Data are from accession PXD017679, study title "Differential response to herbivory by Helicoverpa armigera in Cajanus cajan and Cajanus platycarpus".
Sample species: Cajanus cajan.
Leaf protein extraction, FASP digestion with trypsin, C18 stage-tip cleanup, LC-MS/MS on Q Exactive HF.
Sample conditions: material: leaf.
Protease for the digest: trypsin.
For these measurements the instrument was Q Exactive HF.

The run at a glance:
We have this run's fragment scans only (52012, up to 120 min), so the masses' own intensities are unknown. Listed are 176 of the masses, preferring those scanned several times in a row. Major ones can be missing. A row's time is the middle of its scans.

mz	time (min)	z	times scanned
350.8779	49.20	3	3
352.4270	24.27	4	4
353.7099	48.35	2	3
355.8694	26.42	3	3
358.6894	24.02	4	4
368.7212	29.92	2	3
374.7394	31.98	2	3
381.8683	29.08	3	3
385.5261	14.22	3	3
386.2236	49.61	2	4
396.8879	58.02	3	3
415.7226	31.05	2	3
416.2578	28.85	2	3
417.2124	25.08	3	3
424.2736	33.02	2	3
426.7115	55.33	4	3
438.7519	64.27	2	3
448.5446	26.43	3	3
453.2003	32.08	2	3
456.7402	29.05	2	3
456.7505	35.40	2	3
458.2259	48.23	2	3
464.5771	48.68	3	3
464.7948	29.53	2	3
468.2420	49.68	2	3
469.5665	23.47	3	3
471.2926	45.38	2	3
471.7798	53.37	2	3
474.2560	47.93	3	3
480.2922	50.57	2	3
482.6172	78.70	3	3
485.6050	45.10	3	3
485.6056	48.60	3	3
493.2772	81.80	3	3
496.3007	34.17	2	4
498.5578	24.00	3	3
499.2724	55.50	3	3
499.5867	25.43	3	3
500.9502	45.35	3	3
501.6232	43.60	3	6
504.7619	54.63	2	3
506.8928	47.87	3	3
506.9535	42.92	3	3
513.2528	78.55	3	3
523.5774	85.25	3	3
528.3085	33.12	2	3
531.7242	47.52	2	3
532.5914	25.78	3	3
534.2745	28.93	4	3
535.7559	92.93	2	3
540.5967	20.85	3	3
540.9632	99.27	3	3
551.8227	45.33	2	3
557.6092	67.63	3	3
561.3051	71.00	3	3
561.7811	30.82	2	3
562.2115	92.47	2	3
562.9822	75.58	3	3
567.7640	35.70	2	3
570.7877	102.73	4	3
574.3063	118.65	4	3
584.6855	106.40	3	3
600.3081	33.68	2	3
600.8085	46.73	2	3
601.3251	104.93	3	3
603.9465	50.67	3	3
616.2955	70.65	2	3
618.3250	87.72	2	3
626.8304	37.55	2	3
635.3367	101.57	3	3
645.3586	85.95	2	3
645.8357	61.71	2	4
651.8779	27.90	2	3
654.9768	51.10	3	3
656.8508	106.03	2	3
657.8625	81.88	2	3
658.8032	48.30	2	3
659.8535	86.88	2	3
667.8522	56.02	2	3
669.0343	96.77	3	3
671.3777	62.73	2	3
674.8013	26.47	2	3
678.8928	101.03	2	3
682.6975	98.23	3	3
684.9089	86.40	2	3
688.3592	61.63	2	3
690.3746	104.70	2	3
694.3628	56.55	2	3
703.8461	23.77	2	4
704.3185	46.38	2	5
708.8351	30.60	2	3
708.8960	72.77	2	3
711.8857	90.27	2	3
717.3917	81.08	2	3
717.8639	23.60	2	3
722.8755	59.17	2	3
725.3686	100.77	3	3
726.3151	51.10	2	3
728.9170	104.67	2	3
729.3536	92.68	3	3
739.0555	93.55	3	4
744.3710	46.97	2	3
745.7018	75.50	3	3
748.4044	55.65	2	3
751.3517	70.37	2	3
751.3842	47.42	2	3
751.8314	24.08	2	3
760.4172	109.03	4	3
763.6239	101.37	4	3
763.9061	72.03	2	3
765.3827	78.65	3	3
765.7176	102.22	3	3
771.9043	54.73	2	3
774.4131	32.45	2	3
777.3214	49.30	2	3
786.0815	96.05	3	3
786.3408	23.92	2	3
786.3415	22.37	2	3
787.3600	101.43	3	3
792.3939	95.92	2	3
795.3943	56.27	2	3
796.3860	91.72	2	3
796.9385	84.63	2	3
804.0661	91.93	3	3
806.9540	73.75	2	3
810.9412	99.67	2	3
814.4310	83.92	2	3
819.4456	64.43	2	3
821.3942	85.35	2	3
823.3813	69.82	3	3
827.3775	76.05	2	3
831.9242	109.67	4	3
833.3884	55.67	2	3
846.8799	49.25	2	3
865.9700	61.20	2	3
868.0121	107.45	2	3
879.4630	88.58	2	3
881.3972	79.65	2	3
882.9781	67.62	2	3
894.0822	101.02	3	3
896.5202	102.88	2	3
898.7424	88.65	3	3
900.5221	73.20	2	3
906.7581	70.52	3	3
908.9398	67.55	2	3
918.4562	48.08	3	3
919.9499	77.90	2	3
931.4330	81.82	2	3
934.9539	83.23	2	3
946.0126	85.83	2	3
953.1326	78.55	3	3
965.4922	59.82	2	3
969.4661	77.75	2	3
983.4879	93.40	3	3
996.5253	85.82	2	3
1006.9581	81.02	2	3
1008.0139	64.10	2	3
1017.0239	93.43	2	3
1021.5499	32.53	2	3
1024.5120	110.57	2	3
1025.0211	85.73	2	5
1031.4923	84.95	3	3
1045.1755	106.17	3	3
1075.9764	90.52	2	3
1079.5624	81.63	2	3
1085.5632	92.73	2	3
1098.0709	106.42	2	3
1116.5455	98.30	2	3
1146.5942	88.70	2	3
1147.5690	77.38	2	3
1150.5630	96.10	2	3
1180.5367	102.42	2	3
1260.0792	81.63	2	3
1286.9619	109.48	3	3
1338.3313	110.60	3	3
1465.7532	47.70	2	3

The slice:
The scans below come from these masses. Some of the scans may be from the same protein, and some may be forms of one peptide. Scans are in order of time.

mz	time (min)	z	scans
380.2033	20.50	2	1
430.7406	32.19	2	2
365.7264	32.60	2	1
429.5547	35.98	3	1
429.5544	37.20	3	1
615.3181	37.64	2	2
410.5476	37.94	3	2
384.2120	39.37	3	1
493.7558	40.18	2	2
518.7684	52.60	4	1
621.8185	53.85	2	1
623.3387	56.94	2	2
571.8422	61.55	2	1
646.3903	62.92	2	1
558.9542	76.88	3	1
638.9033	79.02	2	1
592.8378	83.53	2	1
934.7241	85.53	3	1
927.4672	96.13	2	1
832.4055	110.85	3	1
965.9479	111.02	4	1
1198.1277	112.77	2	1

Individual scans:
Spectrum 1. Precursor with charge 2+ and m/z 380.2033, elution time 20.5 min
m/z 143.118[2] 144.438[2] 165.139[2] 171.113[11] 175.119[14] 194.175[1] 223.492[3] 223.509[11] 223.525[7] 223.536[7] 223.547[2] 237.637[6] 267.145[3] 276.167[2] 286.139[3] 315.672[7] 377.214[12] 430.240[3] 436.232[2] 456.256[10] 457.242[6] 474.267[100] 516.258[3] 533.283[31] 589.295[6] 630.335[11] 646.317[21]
Best candidate: LGDPTTR [very strong]
From: Photosystem II CP47 reaction center protein (psbB, A0A1D8DAV3)
Peak identities: 175.12 -> y1, 276.17 -> y2, 377.21 -> y3, 474.27 -> y4, 237.64 -> y4^2, 589.30 -> y5, 646.32 -> y6, 171.11 -> b2, 286.14 -> b3, 456.26 -> y4-H2O, 457.24 -> y4-NH3, 143.12 -> a2

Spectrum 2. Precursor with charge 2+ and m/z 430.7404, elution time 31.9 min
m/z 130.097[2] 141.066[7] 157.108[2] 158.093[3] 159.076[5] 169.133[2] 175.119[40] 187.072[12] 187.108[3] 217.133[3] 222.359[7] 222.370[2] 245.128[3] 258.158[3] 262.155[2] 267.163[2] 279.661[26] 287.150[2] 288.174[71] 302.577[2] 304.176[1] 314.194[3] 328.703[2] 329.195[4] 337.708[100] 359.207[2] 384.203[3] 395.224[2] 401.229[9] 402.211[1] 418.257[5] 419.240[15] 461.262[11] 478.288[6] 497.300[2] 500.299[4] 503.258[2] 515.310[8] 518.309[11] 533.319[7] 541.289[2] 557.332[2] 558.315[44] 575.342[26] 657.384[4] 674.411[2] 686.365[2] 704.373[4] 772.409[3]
Best candidate: ADVPFRR [strong]
From: Photosystem II CP47 reaction center protein (psbB, A0A1D8DAV3)
Peak identities: 175.12 -> y1, 478.29 -> y3, 575.34 -> y4, 288.17 -> y4^2, 674.41 -> y5, 337.71 -> y5^2, 395.22 -> y6^2, 187.07 -> b2, 686.37 -> b6, 157.11 -> y1-H2O, 158.09 -> y1-NH3, 314.19 -> y2-NH3, 461.26 -> y3-NH3, 557.33 -> y4-H2O, 558.32 -> y4-NH3, 279.66 -> y4-NH3^2, 657.38 -> y5-NH3, 329.20 -> y5-NH3^2, 772.41 -> y6-NH3, 159.08 -> a2, 217.13 -> int PF-CO, 245.13 -> int PF, 304.18 -> int FR, 401.23 -> int PFR, 500.30 -> int VPFR

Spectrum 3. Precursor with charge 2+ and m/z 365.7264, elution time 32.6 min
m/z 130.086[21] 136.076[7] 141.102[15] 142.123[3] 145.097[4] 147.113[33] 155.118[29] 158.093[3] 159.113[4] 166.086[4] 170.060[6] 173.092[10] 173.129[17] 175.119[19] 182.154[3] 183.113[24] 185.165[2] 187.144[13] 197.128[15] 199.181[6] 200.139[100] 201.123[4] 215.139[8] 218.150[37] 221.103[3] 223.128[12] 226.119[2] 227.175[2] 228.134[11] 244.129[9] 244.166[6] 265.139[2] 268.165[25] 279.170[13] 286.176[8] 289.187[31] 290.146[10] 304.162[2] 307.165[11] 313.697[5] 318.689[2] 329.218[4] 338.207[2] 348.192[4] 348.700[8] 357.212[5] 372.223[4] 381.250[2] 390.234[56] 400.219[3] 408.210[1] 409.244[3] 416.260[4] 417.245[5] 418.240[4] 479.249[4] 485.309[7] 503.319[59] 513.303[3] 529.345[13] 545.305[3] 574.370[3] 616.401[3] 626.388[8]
Best candidate: NIITAAK [very strong]
From: Glycosyltransferase (KK1_003250, A0A151SQH1)
Peak identities: 147.11 -> y1, 218.15 -> y2, 289.19 -> y3, 390.23 -> y4, 503.32 -> y5, 616.40 -> y6, 228.13 -> b2, 513.30 -> b5, 130.09 -> y1-NH3, 201.12 -> y2-NH3, 372.22 -> y4-H2O, 485.31 -> y5-H2O, 200.14 -> a2, 357.21 -> prec-NH3^2, 145.10 -> int TA-CO, 173.09 -> int TA, 187.14 -> int IT-CO, 197.13 -> int IT-H2O, 199.18 -> int II-CO, 215.14 -> int IT, 226.12 -> int TAA-H2O, 227.18 -> int II, 244.13 -> int TAA, 268.17 -> int ITA-H2O, 286.18 -> int ITA

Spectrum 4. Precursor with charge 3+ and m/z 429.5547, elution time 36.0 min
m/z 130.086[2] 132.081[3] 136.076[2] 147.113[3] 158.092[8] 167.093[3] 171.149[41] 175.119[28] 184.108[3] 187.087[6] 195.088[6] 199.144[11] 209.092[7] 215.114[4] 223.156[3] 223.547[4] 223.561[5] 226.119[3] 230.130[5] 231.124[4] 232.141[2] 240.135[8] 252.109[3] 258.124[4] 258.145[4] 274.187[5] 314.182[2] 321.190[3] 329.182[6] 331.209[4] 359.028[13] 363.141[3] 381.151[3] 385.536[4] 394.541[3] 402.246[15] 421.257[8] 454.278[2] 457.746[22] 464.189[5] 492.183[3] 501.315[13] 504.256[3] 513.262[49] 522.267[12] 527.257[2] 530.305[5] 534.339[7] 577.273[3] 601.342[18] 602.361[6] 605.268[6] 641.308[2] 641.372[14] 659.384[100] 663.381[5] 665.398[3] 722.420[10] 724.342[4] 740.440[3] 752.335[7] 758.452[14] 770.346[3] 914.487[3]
Best candidate: DKEGH[Carbamidomethyl]ELFVR [moderate]
From: Photosystem II CP47 reaction center protein (psbB, A0A1D8DAV3), if the peptide is right
Peak identities: 175.12 -> y1, 274.19 -> y2, 421.26 -> y3, 534.34 -> y4, 663.38 -> y5, 914.49 -> y7, 457.75 -> y7^2, 522.27 -> y8^2, 187.09 -> b3^2, 158.09 -> y1-NH3, 513.26 -> y8-H2O^2, 226.12 -> b2-H2O, 363.14 -> int EGH[Carbamidomethyl]-H2O, 381.15 -> int EGH[Carbamidomethyl]

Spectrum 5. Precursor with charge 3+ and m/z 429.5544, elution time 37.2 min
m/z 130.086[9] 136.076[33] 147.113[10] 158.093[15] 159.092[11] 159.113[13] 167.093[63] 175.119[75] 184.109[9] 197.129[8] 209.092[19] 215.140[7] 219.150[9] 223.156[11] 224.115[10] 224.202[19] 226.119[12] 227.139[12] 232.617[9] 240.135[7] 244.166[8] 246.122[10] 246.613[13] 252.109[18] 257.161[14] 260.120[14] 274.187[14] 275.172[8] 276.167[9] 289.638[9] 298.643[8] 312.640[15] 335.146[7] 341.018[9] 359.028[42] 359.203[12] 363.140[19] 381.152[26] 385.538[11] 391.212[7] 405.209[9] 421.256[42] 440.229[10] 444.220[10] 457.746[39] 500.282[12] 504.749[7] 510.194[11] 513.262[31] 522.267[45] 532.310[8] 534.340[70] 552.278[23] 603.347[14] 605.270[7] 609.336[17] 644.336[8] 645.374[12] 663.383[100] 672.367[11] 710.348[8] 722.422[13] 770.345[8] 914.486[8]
Best candidate: DKEGH[Carbamidomethyl]ELFVR [moderate]
From: Photosystem II CP47 reaction center protein (psbB, A0A1D8DAV3), if the peptide is right
Peak identities: 175.12 -> y1, 274.19 -> y2, 421.26 -> y3, 534.34 -> y4, 663.38 -> y5, 914.49 -> y7, 457.75 -> y7^2, 522.27 -> y8^2, 391.21 -> y9^3, 312.64 -> b5^2, 158.09 -> y1-NH3, 257.16 -> y2-NH3, 645.37 -> y5-H2O, 513.26 -> y8-H2O^2, 226.12 -> b2-H2O, 224.12 -> int GH[Carbamidomethyl]-CO, 252.11 -> int GH[Carbamidomethyl], 363.14 -> int EGH[Carbamidomethyl]-H2O, 381.15 -> int EGH[Carbamidomethyl], 510.19 -> int EGH[Carbamidomethyl]E

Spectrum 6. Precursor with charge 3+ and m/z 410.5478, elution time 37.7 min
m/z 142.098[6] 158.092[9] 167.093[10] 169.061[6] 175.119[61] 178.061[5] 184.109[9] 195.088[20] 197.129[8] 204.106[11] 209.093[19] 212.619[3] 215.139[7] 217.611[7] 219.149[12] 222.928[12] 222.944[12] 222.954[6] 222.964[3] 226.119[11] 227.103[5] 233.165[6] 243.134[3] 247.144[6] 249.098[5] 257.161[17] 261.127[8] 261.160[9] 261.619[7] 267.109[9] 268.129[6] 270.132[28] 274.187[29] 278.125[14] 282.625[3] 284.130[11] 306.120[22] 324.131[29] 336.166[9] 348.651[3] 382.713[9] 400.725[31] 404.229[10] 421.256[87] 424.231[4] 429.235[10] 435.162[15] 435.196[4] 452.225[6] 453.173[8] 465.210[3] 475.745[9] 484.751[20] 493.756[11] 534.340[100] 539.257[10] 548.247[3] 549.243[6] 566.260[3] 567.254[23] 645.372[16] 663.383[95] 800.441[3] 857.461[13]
Best candidate: DKEGHELFVR [very strong]
From: Photosystem II CP47 reaction center protein (psbB, A0A1D8DAV3)
Peak identities: 175.12 -> y1, 274.19 -> y2, 421.26 -> y3, 534.34 -> y4, 663.38 -> y5, 800.44 -> y6, 400.73 -> y6^2, 857.46 -> y7, 429.24 -> y7^2, 493.76 -> y8^2, 567.25 -> b5, 284.13 -> b5^2, 348.65 -> b6^2, 158.09 -> y1-NH3, 257.16 -> y2-NH3, 404.23 -> y3-NH3, 645.37 -> y5-H2O, 484.75 -> y8-H2O^2, 226.12 -> b2-H2O, 227.10 -> b2-NH3, 549.24 -> b5-H2O, 539.26 -> a5, 167.09 -> int GH-CO, 195.09 -> int GH, 215.14 -> int EL-CO, 219.15 -> int FV-CO, 233.17 -> int LF-CO, 243.13 -> int EL, 247.14 -> int FV, 249.10 -> int HE-H2O, 261.16 -> int LF, 267.11 -> int HE, 306.12 -> int EGH-H2O, 324.13 -> int EGH, 452.23 -> int KEGH, 453.17 -> int EGHE

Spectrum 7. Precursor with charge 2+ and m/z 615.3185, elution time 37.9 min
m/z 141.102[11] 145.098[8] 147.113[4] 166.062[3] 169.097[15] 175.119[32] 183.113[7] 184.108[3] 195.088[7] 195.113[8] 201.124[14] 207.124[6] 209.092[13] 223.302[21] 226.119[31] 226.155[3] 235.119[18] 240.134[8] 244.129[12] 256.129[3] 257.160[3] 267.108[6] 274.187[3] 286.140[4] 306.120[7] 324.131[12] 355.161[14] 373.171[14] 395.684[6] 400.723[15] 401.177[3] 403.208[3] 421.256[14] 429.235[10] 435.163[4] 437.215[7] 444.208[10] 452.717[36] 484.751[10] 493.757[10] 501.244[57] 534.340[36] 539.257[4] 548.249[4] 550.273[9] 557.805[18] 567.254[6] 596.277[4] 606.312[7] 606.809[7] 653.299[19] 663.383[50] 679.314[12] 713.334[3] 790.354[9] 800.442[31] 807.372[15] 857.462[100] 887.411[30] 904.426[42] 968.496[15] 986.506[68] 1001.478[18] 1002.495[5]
The same neutral mass as scan 6, at another charge and at about the same time. Recurring here: that scan's y3, y4, y5, y6, y6^2, y7, y7^2 and y8^2.
Best candidate: DKEGHELFVR [very strong]
From: Photosystem II CP47 reaction center protein (psbB, A0A1D8DAV3)
Peak identities: 175.12 -> y1, 274.19 -> y2, 421.26 -> y3, 534.34 -> y4, 663.38 -> y5, 800.44 -> y6, 400.72 -> y6^2, 857.46 -> y7, 429.24 -> y7^2, 986.51 -> y8, 493.76 -> y8^2, 557.81 -> y9^2, 244.13 -> b2, 373.17 -> b3, 567.25 -> b5, 257.16 -> y2-NH3, 968.50 -> y8-H2O, 484.75 -> y8-H2O^2, 226.12 -> b2-H2O, 355.16 -> b3-H2O, 539.26 -> a5, 606.31 -> prec-H2O^2, 606.81 -> prec-NH3^2, 195.09 -> int GH, 267.11 -> int HE, 306.12 -> int EGH-H2O, 324.13 -> int EGH, 437.22 -> int GHEL

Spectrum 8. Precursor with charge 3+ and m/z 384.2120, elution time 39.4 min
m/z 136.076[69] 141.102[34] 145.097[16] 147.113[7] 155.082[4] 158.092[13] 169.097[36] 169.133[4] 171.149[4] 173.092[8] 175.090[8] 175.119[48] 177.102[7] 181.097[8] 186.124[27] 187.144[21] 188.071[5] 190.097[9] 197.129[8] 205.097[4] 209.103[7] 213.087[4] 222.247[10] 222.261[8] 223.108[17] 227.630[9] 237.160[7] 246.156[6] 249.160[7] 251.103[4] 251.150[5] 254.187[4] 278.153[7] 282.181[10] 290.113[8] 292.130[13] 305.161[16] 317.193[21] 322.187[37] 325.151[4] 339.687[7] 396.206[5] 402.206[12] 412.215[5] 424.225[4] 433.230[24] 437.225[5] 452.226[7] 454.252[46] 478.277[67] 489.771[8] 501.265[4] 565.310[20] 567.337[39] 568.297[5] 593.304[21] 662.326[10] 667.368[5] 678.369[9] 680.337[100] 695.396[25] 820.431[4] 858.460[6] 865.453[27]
Best candidate: ATLK[Carbamidomethyl]SDGVFR [strong]
From: Photosystem II CP47 reaction center protein (psbB, A0A1D8DAV3)
Peak identities: 175.12 -> y1, 322.19 -> y2, 478.28 -> y4, 593.30 -> y5, 680.34 -> y6, 865.45 -> y7, 433.23 -> y7^2, 489.77 -> y8^2, 173.09 -> b2, 158.09 -> y1-NH3, 305.16 -> y2-NH3, 662.33 -> y6-H2O, 424.23 -> y7-H2O^2, 155.08 -> b2-H2O, 145.10 -> a2, 501.27 -> int LK[Carbamidomethyl]SD

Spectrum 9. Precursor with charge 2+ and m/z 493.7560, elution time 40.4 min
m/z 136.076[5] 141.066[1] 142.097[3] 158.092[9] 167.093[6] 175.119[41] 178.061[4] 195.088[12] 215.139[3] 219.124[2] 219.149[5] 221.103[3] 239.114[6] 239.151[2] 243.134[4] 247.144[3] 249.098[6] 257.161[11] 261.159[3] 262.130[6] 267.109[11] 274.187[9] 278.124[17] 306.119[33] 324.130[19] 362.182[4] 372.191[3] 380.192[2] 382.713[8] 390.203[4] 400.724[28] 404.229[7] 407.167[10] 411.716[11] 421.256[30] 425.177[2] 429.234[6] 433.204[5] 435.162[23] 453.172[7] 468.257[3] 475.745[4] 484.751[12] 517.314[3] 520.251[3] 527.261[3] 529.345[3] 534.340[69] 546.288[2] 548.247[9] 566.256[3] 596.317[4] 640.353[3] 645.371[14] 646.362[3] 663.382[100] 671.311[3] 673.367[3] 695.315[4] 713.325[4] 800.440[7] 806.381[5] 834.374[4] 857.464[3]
Against scan 6, the neutral mass is about 243.12 Da lighter. Recurring here: that scan's y2, y3, y4, y5, y6, y6^2, y7 and y7^2. Shifted by that mass: that scan's b5 to 324.13 (b3 here).
Best candidate: EGHELFVR [very strong]
From: Photosystem II CP47 reaction center protein (psbB, A0A1D8DAV3)
Peak identities: 175.12 -> y1, 274.19 -> y2, 421.26 -> y3, 534.34 -> y4, 663.38 -> y5, 800.44 -> y6, 400.72 -> y6^2, 857.46 -> y7, 429.23 -> y7^2, 324.13 -> b3, 453.17 -> b4, 566.26 -> b5, 713.33 -> b6, 158.09 -> y1-NH3, 257.16 -> y2-NH3, 404.23 -> y3-NH3, 517.31 -> y4-NH3, 645.37 -> y5-H2O, 306.12 -> b3-H2O, 435.16 -> b4-H2O, 548.25 -> b5-H2O, 695.32 -> b6-H2O, 425.18 -> a4, 484.75 -> prec-H2O^2, 167.09 -> int GH-CO, 195.09 -> int GH, 215.14 -> int EL-CO, 219.15 -> int FV-CO, 239.11 -> int HE-CO, 243.13 -> int EL, 247.14 -> int FV, 249.10 -> int HE-H2O, 261.16 -> int LF, 267.11 -> int HE, 362.18 -> int HEL-H2O, 372.19 -> int ELF-H2O, 380.19 -> int HEL, 390.20 -> int ELF, 527.26 -> int HELF

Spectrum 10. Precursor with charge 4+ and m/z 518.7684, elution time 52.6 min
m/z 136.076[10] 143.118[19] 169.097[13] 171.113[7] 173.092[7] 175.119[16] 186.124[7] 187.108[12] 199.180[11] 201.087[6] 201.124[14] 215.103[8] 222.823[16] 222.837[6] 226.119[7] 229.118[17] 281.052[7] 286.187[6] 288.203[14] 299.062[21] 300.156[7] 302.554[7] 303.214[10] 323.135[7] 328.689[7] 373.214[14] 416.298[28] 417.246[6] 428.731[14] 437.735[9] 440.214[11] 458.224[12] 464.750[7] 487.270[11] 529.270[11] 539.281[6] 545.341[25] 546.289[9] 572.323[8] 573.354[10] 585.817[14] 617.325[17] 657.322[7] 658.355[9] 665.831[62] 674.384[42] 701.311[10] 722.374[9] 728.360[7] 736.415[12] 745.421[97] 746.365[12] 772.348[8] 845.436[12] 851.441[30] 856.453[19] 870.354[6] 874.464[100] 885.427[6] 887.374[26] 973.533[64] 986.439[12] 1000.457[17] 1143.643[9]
Best candidate: unknown

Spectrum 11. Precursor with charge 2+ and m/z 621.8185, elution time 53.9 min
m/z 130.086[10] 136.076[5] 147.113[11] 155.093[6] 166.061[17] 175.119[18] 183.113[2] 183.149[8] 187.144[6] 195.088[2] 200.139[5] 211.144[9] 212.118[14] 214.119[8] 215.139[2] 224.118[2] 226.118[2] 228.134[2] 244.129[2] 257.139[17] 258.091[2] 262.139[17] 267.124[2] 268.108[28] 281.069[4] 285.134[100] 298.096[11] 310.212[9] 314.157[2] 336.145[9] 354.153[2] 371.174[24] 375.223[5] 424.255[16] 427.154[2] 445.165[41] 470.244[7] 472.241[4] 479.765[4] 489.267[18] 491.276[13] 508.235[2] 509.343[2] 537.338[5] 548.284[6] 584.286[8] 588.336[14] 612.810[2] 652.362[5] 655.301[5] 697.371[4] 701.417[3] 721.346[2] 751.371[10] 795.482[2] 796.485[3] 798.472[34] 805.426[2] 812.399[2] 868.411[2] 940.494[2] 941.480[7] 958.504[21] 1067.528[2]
Best candidate: FHC[Carbamidomethyl]PIVNIDK [very strong]
From: 60S ribosomal protein L27a-3 (KK1_012574, A0A151TH23)
Peak identities: 147.11 -> y1, 262.14 -> y2, 375.22 -> y3, 489.27 -> y4, 588.34 -> y5, 701.42 -> y6, 798.47 -> y7, 958.50 -> y8, 548.28 -> y9^2, 285.13 -> b2, 445.17 -> b3, 655.30 -> b5, 868.41 -> b7, 130.09 -> y1-NH3, 244.13 -> y2-H2O, 472.24 -> y4-NH3, 940.49 -> y8-H2O, 941.48 -> y8-NH3, 267.12 -> b2-H2O, 427.15 -> b3-H2O, 257.14 -> a2, 612.81 -> prec-H2O^2, 183.15 -> int PI-CO, 200.14 -> int NI-CO, 211.14 -> int PI, 214.12 -> int VN, 228.13 -> int NI, 258.09 -> int C[Carbamidomethyl]P, 298.10 -> int HC[Carbamidomethyl], 310.21 -> int PIV, 371.17 -> int C[Carbamidomethyl]PI, 424.26 -> int PIVN, 470.24 -> int C[Carbamidomethyl]PIV, 508.24 -> int HC[Carbamidomethyl]PI, 537.34 -> int PIVNI, 652.36 -> int PIVNID

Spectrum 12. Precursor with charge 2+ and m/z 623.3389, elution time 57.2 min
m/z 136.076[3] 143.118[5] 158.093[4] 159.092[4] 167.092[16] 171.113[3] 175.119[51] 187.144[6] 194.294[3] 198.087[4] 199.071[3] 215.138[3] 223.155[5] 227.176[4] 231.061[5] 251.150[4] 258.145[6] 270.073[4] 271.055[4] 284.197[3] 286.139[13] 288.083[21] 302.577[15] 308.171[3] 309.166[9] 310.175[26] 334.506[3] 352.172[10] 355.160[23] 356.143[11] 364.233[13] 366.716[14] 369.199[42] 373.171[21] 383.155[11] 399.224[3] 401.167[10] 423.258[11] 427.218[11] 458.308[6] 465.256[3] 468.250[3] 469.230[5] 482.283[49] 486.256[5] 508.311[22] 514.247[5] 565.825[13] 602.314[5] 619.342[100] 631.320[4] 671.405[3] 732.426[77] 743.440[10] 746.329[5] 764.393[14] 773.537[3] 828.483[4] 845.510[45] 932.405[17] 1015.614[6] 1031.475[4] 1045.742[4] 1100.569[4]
Best candidate: ILGDDLTITER [moderate]
From: MHD1 domain-containing protein (KK1_023194, A0A151T1B6), if the peptide is right
Peak identities: 175.12 -> y1, 619.34 -> y5, 310.18 -> y5^2, 732.43 -> y6, 366.72 -> y6^2, 227.18 -> b2, 284.20 -> b3, 399.22 -> b4, 514.25 -> b5, 158.09 -> y1-NH3, 602.31 -> y5-NH3, 486.26 -> a5, 286.14 -> int LGD, 288.08 -> int GDD, 401.17 -> int LGDD

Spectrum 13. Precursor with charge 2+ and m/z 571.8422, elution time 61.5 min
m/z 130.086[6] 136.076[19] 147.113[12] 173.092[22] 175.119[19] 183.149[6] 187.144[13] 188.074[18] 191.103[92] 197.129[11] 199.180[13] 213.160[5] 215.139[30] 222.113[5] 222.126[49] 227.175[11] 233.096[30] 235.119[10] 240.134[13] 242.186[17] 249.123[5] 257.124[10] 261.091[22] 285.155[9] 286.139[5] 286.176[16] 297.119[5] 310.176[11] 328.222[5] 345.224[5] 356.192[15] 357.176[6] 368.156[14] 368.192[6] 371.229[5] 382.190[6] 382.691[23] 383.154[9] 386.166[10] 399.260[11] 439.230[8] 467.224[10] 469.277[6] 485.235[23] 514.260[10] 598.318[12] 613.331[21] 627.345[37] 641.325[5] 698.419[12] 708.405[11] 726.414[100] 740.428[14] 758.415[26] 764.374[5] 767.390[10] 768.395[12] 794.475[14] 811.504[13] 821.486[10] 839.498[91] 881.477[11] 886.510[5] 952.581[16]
Best candidate: IKEAGGAVLLTA [very strong]
From: 60S ribosomal protein L27a-3 (KK1_012574, A0A151TH23)
Peak identities: 191.10 -> y2, 242.19 -> b2, 371.23 -> b3, 627.35 -> b7, 726.41 -> b8, 839.50 -> b9, 952.58 -> b10, 173.09 -> y2-H2O, 286.18 -> y3-H2O, 399.26 -> y4-H2O, 708.41 -> b8-H2O, 821.49 -> b9-H2O, 698.42 -> a8, 811.50 -> a9, 257.12 -> int AGGA, 285.16 -> int GGAV, 328.22 -> int LLT

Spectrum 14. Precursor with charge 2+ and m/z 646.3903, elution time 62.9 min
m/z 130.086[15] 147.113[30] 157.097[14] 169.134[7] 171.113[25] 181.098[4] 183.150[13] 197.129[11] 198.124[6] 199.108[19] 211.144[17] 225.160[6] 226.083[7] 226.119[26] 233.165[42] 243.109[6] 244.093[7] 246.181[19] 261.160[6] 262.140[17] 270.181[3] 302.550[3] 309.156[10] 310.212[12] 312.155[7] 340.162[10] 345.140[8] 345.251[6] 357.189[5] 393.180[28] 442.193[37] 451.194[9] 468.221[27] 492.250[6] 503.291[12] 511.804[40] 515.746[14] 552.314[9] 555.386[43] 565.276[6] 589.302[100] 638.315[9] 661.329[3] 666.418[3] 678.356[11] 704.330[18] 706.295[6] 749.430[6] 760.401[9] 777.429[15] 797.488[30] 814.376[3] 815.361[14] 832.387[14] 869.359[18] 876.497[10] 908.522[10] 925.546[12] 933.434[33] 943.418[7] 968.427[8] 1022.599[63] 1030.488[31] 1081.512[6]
Best candidate: GVLPQNQPLVVK [very strong]
From: a variant or close relative of 60S ribosomal protein L27a-3 (KK1_012574, A0A151TH23)
Peak identities: 147.11 -> y1, 246.18 -> y2, 345.25 -> y3, 555.39 -> y5, 797.49 -> y7, 925.55 -> y8, 1022.60 -> y9, 511.80 -> y9^2, 157.10 -> b2, 270.18 -> b3, 130.09 -> y1-NH3, 666.42 -> y6-NH3, 908.52 -> y8-NH3, 503.29 -> y9-NH3^2, 310.21 -> int VLP, 340.16 -> int PQN, 468.22 -> int PQNQ, 565.28 -> int PQNQP, 678.36 -> int PQNQPL
Looks chimeric with: LFPTQDPVMDK/2 at m/z 645.82, with 261.16 -> b2, 262.14 -> y2, 393.18 -> y3, 492.25 -> y4, 589.30 -> y5, 704.33 -> y6, 832.39 -> y7, 933.43 -> y8, 1030.49 -> y9

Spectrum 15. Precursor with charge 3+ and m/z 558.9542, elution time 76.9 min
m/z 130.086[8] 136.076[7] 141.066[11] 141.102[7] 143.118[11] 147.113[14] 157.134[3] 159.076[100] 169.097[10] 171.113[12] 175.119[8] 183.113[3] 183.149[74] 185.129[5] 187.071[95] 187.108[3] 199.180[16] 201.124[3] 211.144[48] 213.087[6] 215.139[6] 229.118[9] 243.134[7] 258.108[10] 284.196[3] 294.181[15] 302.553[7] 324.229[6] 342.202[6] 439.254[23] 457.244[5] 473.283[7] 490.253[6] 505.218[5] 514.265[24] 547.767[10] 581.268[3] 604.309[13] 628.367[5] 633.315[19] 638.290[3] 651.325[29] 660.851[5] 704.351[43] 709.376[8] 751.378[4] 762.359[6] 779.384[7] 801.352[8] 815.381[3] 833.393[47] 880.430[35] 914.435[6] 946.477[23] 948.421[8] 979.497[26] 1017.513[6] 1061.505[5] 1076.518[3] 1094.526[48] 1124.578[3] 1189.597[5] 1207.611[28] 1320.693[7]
Best candidate: DAAPLIDVTQHGYFK [very strong]
From: 60S ribosomal protein L27a-3 (KK1_012574, A0A151TH23)
Peak identities: 147.11 -> y1, 294.18 -> y2, 457.24 -> y3, 514.27 -> y4, 651.33 -> y5, 779.38 -> y6, 880.43 -> y7, 979.50 -> y8, 490.25 -> y8^2, 1094.53 -> y9, 547.77 -> y9^2, 1207.61 -> y10, 604.31 -> y10^2, 1320.69 -> y11, 660.85 -> y11^2, 709.38 -> y12^2, 187.07 -> b2, 258.11 -> b3, 130.09 -> y1-NH3, 762.36 -> y6-NH3, 1076.52 -> y9-H2O, 1189.60 -> y10-H2O, 159.08 -> a2, 141.10 -> int AP-CO, 169.10 -> int AP, 183.11 -> int VT-H2O, 183.15 -> int PL-CO, 201.12 -> int VT, 211.14 -> int PL, 229.12 -> int ID, 324.23 -> int PLI, 342.20 -> int LID, 439.25 -> int PLID, 505.22 -> int HGYF, 136.08 -> immonium Y

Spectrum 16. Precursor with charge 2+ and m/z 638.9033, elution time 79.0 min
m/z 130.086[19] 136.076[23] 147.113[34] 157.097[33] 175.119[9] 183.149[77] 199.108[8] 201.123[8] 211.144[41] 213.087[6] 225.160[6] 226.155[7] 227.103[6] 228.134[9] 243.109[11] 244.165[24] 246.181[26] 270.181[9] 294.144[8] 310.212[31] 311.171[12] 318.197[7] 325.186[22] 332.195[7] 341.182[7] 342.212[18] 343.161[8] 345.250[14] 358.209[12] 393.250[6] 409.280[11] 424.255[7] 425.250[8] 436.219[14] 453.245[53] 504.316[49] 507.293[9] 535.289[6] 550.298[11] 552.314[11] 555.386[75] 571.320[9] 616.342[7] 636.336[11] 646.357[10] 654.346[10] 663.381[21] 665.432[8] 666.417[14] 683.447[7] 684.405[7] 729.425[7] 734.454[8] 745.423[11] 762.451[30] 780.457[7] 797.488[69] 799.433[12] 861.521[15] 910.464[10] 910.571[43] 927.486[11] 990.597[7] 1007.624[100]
Best candidate: GVLPLNQPIVVK [very strong]
From: 60S ribosomal protein L27a-3 (KK1_012574, A0A151TH23)
Peak identities: 147.11 -> y1, 246.18 -> y2, 345.25 -> y3, 555.39 -> y5, 683.45 -> y6, 797.49 -> y7, 910.57 -> y8, 1007.62 -> y9, 504.32 -> y9^2, 157.10 -> b2, 270.18 -> b3, 130.09 -> y1-NH3, 666.42 -> y6-NH3, 780.46 -> y7-NH3, 990.60 -> y9-NH3, 183.15 -> int LP-CO, 211.14 -> int LP, 228.13 -> int LN, 243.11 -> int NQ, 310.21 -> int VLP, 325.19 -> int PLN, 409.28 -> int PIVV, 453.25 -> int PLNQ, 550.30 -> int PLNQP, 663.38 -> int PLNQPI
Looks chimeric with: NPVLTEYAVQDLNVNPK/3 at m/z 638.67, with 244.17 -> y2, 311.17 -> b3, 358.21 -> y3, 424.26 -> b4, 571.32 -> y5, 654.35 -> b6, 684.41 -> y6, 799.43 -> y7, 927.49 -> y8

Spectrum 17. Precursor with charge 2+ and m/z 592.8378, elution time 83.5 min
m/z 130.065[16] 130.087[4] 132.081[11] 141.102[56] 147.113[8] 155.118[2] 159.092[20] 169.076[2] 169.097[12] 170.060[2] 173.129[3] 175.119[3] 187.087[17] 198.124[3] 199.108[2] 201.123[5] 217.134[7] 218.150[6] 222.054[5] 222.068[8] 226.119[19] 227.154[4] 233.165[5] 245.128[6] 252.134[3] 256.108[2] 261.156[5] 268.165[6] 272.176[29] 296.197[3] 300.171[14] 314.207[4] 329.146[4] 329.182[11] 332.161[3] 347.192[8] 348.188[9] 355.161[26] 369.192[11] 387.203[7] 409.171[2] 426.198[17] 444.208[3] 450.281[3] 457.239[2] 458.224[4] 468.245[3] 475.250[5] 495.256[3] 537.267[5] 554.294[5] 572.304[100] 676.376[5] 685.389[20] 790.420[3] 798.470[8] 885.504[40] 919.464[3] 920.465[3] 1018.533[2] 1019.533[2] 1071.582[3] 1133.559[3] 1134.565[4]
Best candidate: LWSLLPQEAK [very strong]
From: 60S ribosomal protein L27a-3 (KK1_012574, A0A151TH23)
Peak identities: 147.11 -> y1, 218.15 -> y2, 347.19 -> y3, 475.25 -> y4, 572.30 -> y5, 685.39 -> y6, 798.47 -> y7, 885.50 -> y8, 1071.58 -> y9, 300.17 -> b2, 387.20 -> b3, 130.09 -> y1-NH3, 201.12 -> y2-NH3, 329.18 -> y3-H2O, 457.24 -> y4-H2O, 458.22 -> y4-NH3, 554.29 -> y5-H2O, 369.19 -> b3-H2O, 272.18 -> a2, 198.12 -> int PQ-CO, 226.12 -> int PQ, 296.20 -> int SLL-H2O, 314.21 -> int SLL, 329.15 -> int QEA, 355.16 -> int PQE, 426.20 -> int PQEA, 468.25 -> int LPQE, 159.09 -> immonium W
Looks chimeric with: IFPAVLDVENPEFKR/3 at m/z 591.99, with 175.12 -> y1, 450.28 -> y3, 676.38 -> y5, 790.42 -> y6, 919.46 -> y7, 1018.53 -> y8, 1133.56 -> y9

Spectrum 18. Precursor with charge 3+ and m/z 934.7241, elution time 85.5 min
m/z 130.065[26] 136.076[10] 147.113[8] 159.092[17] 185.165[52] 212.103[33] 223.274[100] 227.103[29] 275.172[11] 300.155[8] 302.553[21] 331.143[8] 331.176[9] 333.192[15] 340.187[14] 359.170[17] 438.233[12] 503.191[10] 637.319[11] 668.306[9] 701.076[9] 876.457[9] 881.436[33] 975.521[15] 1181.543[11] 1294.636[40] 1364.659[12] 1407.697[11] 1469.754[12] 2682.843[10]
Best candidate: unassigned

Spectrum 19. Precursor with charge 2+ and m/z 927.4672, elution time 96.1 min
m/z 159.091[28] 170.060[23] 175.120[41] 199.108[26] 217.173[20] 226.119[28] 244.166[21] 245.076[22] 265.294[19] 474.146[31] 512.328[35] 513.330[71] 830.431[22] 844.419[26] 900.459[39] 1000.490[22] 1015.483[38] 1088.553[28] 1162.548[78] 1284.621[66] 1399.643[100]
Best candidate: none found

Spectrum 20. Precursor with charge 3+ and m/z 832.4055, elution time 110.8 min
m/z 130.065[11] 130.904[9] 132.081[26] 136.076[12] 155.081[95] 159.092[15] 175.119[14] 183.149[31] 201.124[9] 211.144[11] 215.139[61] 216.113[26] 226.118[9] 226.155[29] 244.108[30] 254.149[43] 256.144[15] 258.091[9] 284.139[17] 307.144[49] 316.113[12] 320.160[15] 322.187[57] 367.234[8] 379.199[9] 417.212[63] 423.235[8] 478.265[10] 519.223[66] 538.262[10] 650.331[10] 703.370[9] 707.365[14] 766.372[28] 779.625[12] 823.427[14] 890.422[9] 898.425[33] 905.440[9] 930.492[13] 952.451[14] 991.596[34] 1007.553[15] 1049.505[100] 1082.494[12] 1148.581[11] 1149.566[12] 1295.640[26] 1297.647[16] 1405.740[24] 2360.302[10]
Best candidate: no reliable match
Part of the spectrum fits: RPLVPVSIEVPSDVKEVLDTFR/3 at m/z 832.47, with 175.12 -> y1, 322.19 -> y2, 423.24 -> y3, 538.26 -> y4, 991.60 -> b9, 1007.55 -> y8, 1405.74 -> y12

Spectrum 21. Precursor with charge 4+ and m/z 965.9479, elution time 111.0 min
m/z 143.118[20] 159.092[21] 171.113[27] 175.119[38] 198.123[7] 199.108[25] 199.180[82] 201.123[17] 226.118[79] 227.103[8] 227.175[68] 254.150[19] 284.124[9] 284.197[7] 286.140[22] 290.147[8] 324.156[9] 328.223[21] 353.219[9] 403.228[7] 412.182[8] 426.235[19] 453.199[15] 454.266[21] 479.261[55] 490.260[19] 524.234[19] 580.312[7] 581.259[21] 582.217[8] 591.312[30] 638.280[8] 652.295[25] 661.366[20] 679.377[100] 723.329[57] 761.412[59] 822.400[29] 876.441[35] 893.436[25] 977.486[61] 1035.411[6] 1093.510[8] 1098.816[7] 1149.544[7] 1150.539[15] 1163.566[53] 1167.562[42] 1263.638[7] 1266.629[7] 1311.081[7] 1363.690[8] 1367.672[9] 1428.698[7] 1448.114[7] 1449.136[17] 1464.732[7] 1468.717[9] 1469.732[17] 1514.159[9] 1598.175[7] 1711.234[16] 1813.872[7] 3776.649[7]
Best candidate: not identified

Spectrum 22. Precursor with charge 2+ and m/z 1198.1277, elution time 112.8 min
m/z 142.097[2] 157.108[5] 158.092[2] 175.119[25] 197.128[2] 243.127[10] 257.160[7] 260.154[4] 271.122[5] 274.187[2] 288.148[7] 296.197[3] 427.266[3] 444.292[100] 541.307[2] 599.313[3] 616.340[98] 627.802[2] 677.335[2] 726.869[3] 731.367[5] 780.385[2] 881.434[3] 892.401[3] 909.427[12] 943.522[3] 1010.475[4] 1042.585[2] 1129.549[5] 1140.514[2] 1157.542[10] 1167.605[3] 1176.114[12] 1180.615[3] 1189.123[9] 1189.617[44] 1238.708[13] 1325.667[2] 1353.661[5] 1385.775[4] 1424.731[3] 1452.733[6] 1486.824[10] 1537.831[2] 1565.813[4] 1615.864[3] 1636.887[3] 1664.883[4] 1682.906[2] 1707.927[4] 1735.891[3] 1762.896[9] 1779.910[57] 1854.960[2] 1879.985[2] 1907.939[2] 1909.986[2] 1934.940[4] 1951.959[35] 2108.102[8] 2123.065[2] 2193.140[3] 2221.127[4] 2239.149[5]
Best candidate: RMPTFFETFPVVLVDGDGIVR [very strong]
From: Photosystem II CP47 reaction center protein (psbB, A0A1D8DAV3)
Peak identities: 175.12 -> y1, 274.19 -> y2, 444.29 -> y4, 616.34 -> y6, 731.37 -> y7, 943.52 -> y9, 1042.59 -> y10, 1238.71 -> y12, 1385.78 -> y13, 1486.82 -> y14, 1615.86 -> y15, 1909.99 -> y17, 2108.10 -> y19, 2239.15 -> y20, 288.15 -> b2, 780.39 -> b6, 909.43 -> b7, 1010.48 -> b8, 1157.54 -> b9, 627.80 -> b10^2, 1353.66 -> b11, 677.34 -> b11^2, 1452.73 -> b12, 726.87 -> b12^2, 1565.81 -> b13, 1664.88 -> b14, 1779.91 -> b15, 1951.96 -> b17, 2221.13 -> b20, 157.11 -> y1-H2O, 158.09 -> y1-NH3, 257.16 -> y2-NH3, 427.27 -> y4-NH3, 541.31 -> y5-H2O, 599.31 -> y6-NH3, 271.12 -> b2-NH3, 892.40 -> b7-NH3, 1140.51 -> b9-NH3, 1762.90 -> b15-NH3, 1934.94 -> b17-NH3, 260.15 -> a2, 881.43 -> a7, 1129.55 -> a9, 1325.67 -> a11, 1424.73 -> a12, 1636.89 -> a14, 2193.14 -> a20, 1189.12 -> prec-H2O^2, 1189.62 -> prec-NH3^2, 197.13 -> int PV, 296.20 -> int PVV

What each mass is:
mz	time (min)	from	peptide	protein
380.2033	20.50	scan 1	LGDPTTR	psbB
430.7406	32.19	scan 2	ADVPFRR	psbB
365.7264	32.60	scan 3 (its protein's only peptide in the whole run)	NIITAAK	Glycosyltransferase (A0A151SQH1) (rests on one peptide)
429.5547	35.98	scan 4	DKEGH[Carbamidomethyl]ELFVR (uncertain)	psbB, if the peptide is right
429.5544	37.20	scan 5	DKEGH[Carbamidomethyl]ELFVR (uncertain)	psbB, if the peptide is right
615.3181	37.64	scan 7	DKEGHELFVR	psbB
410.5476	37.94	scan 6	DKEGHELFVR	psbB
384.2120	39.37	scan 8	ATLK[Carbamidomethyl]SDGVFR	psbB
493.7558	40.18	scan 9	EGHELFVR	psbB
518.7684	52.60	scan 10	unknown	-
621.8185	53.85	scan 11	FHC[Carbamidomethyl]PIVNIDK	60S ribosomal protein L27a-3 (A0A151TH23)
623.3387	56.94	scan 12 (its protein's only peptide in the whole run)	ILGDDLTITER (uncertain)	MHD1 domain-containing protein (A0A151T1B6), if the peptide is right (rests on one peptide)
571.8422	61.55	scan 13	IKEAGGAVLLTA	60S ribosomal protein L27a-3 (A0A151TH23)
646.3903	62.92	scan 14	GVLPQNQPLVVK	a variant or close relative of 60S ribosomal protein L27a-3 (A0A151TH23)
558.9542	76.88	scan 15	DAAPLIDVTQHGYFK	60S ribosomal protein L27a-3 (A0A151TH23)
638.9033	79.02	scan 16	GVLPLNQPIVVK	60S ribosomal protein L27a-3 (A0A151TH23)
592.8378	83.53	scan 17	LWSLLPQEAK	60S ribosomal protein L27a-3 (A0A151TH23)
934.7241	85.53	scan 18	unknown	-
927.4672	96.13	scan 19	unknown	-
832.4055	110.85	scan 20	unknown	-
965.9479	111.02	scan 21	unknown	-
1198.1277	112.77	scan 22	RMPTFFETFPVVLVDGDGIVR	psbB

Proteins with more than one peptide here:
- Scans 1, 2, 6, 7, 8, 9 and 22: 6 peptides of Photosystem II CP47 reaction center protein (psbB, A0A1D8DAV3). These scans cover residues 353-390, 440-449 and 503-509 of its 513 residues. Scans 4 and 5 may belong here too.
- Scans 11, 13, 14, 15, 16 and 17: 6 peptides of 60S ribosomal protein L27a-3 (KK1_012574, A0A151TH23) or of its close relatives.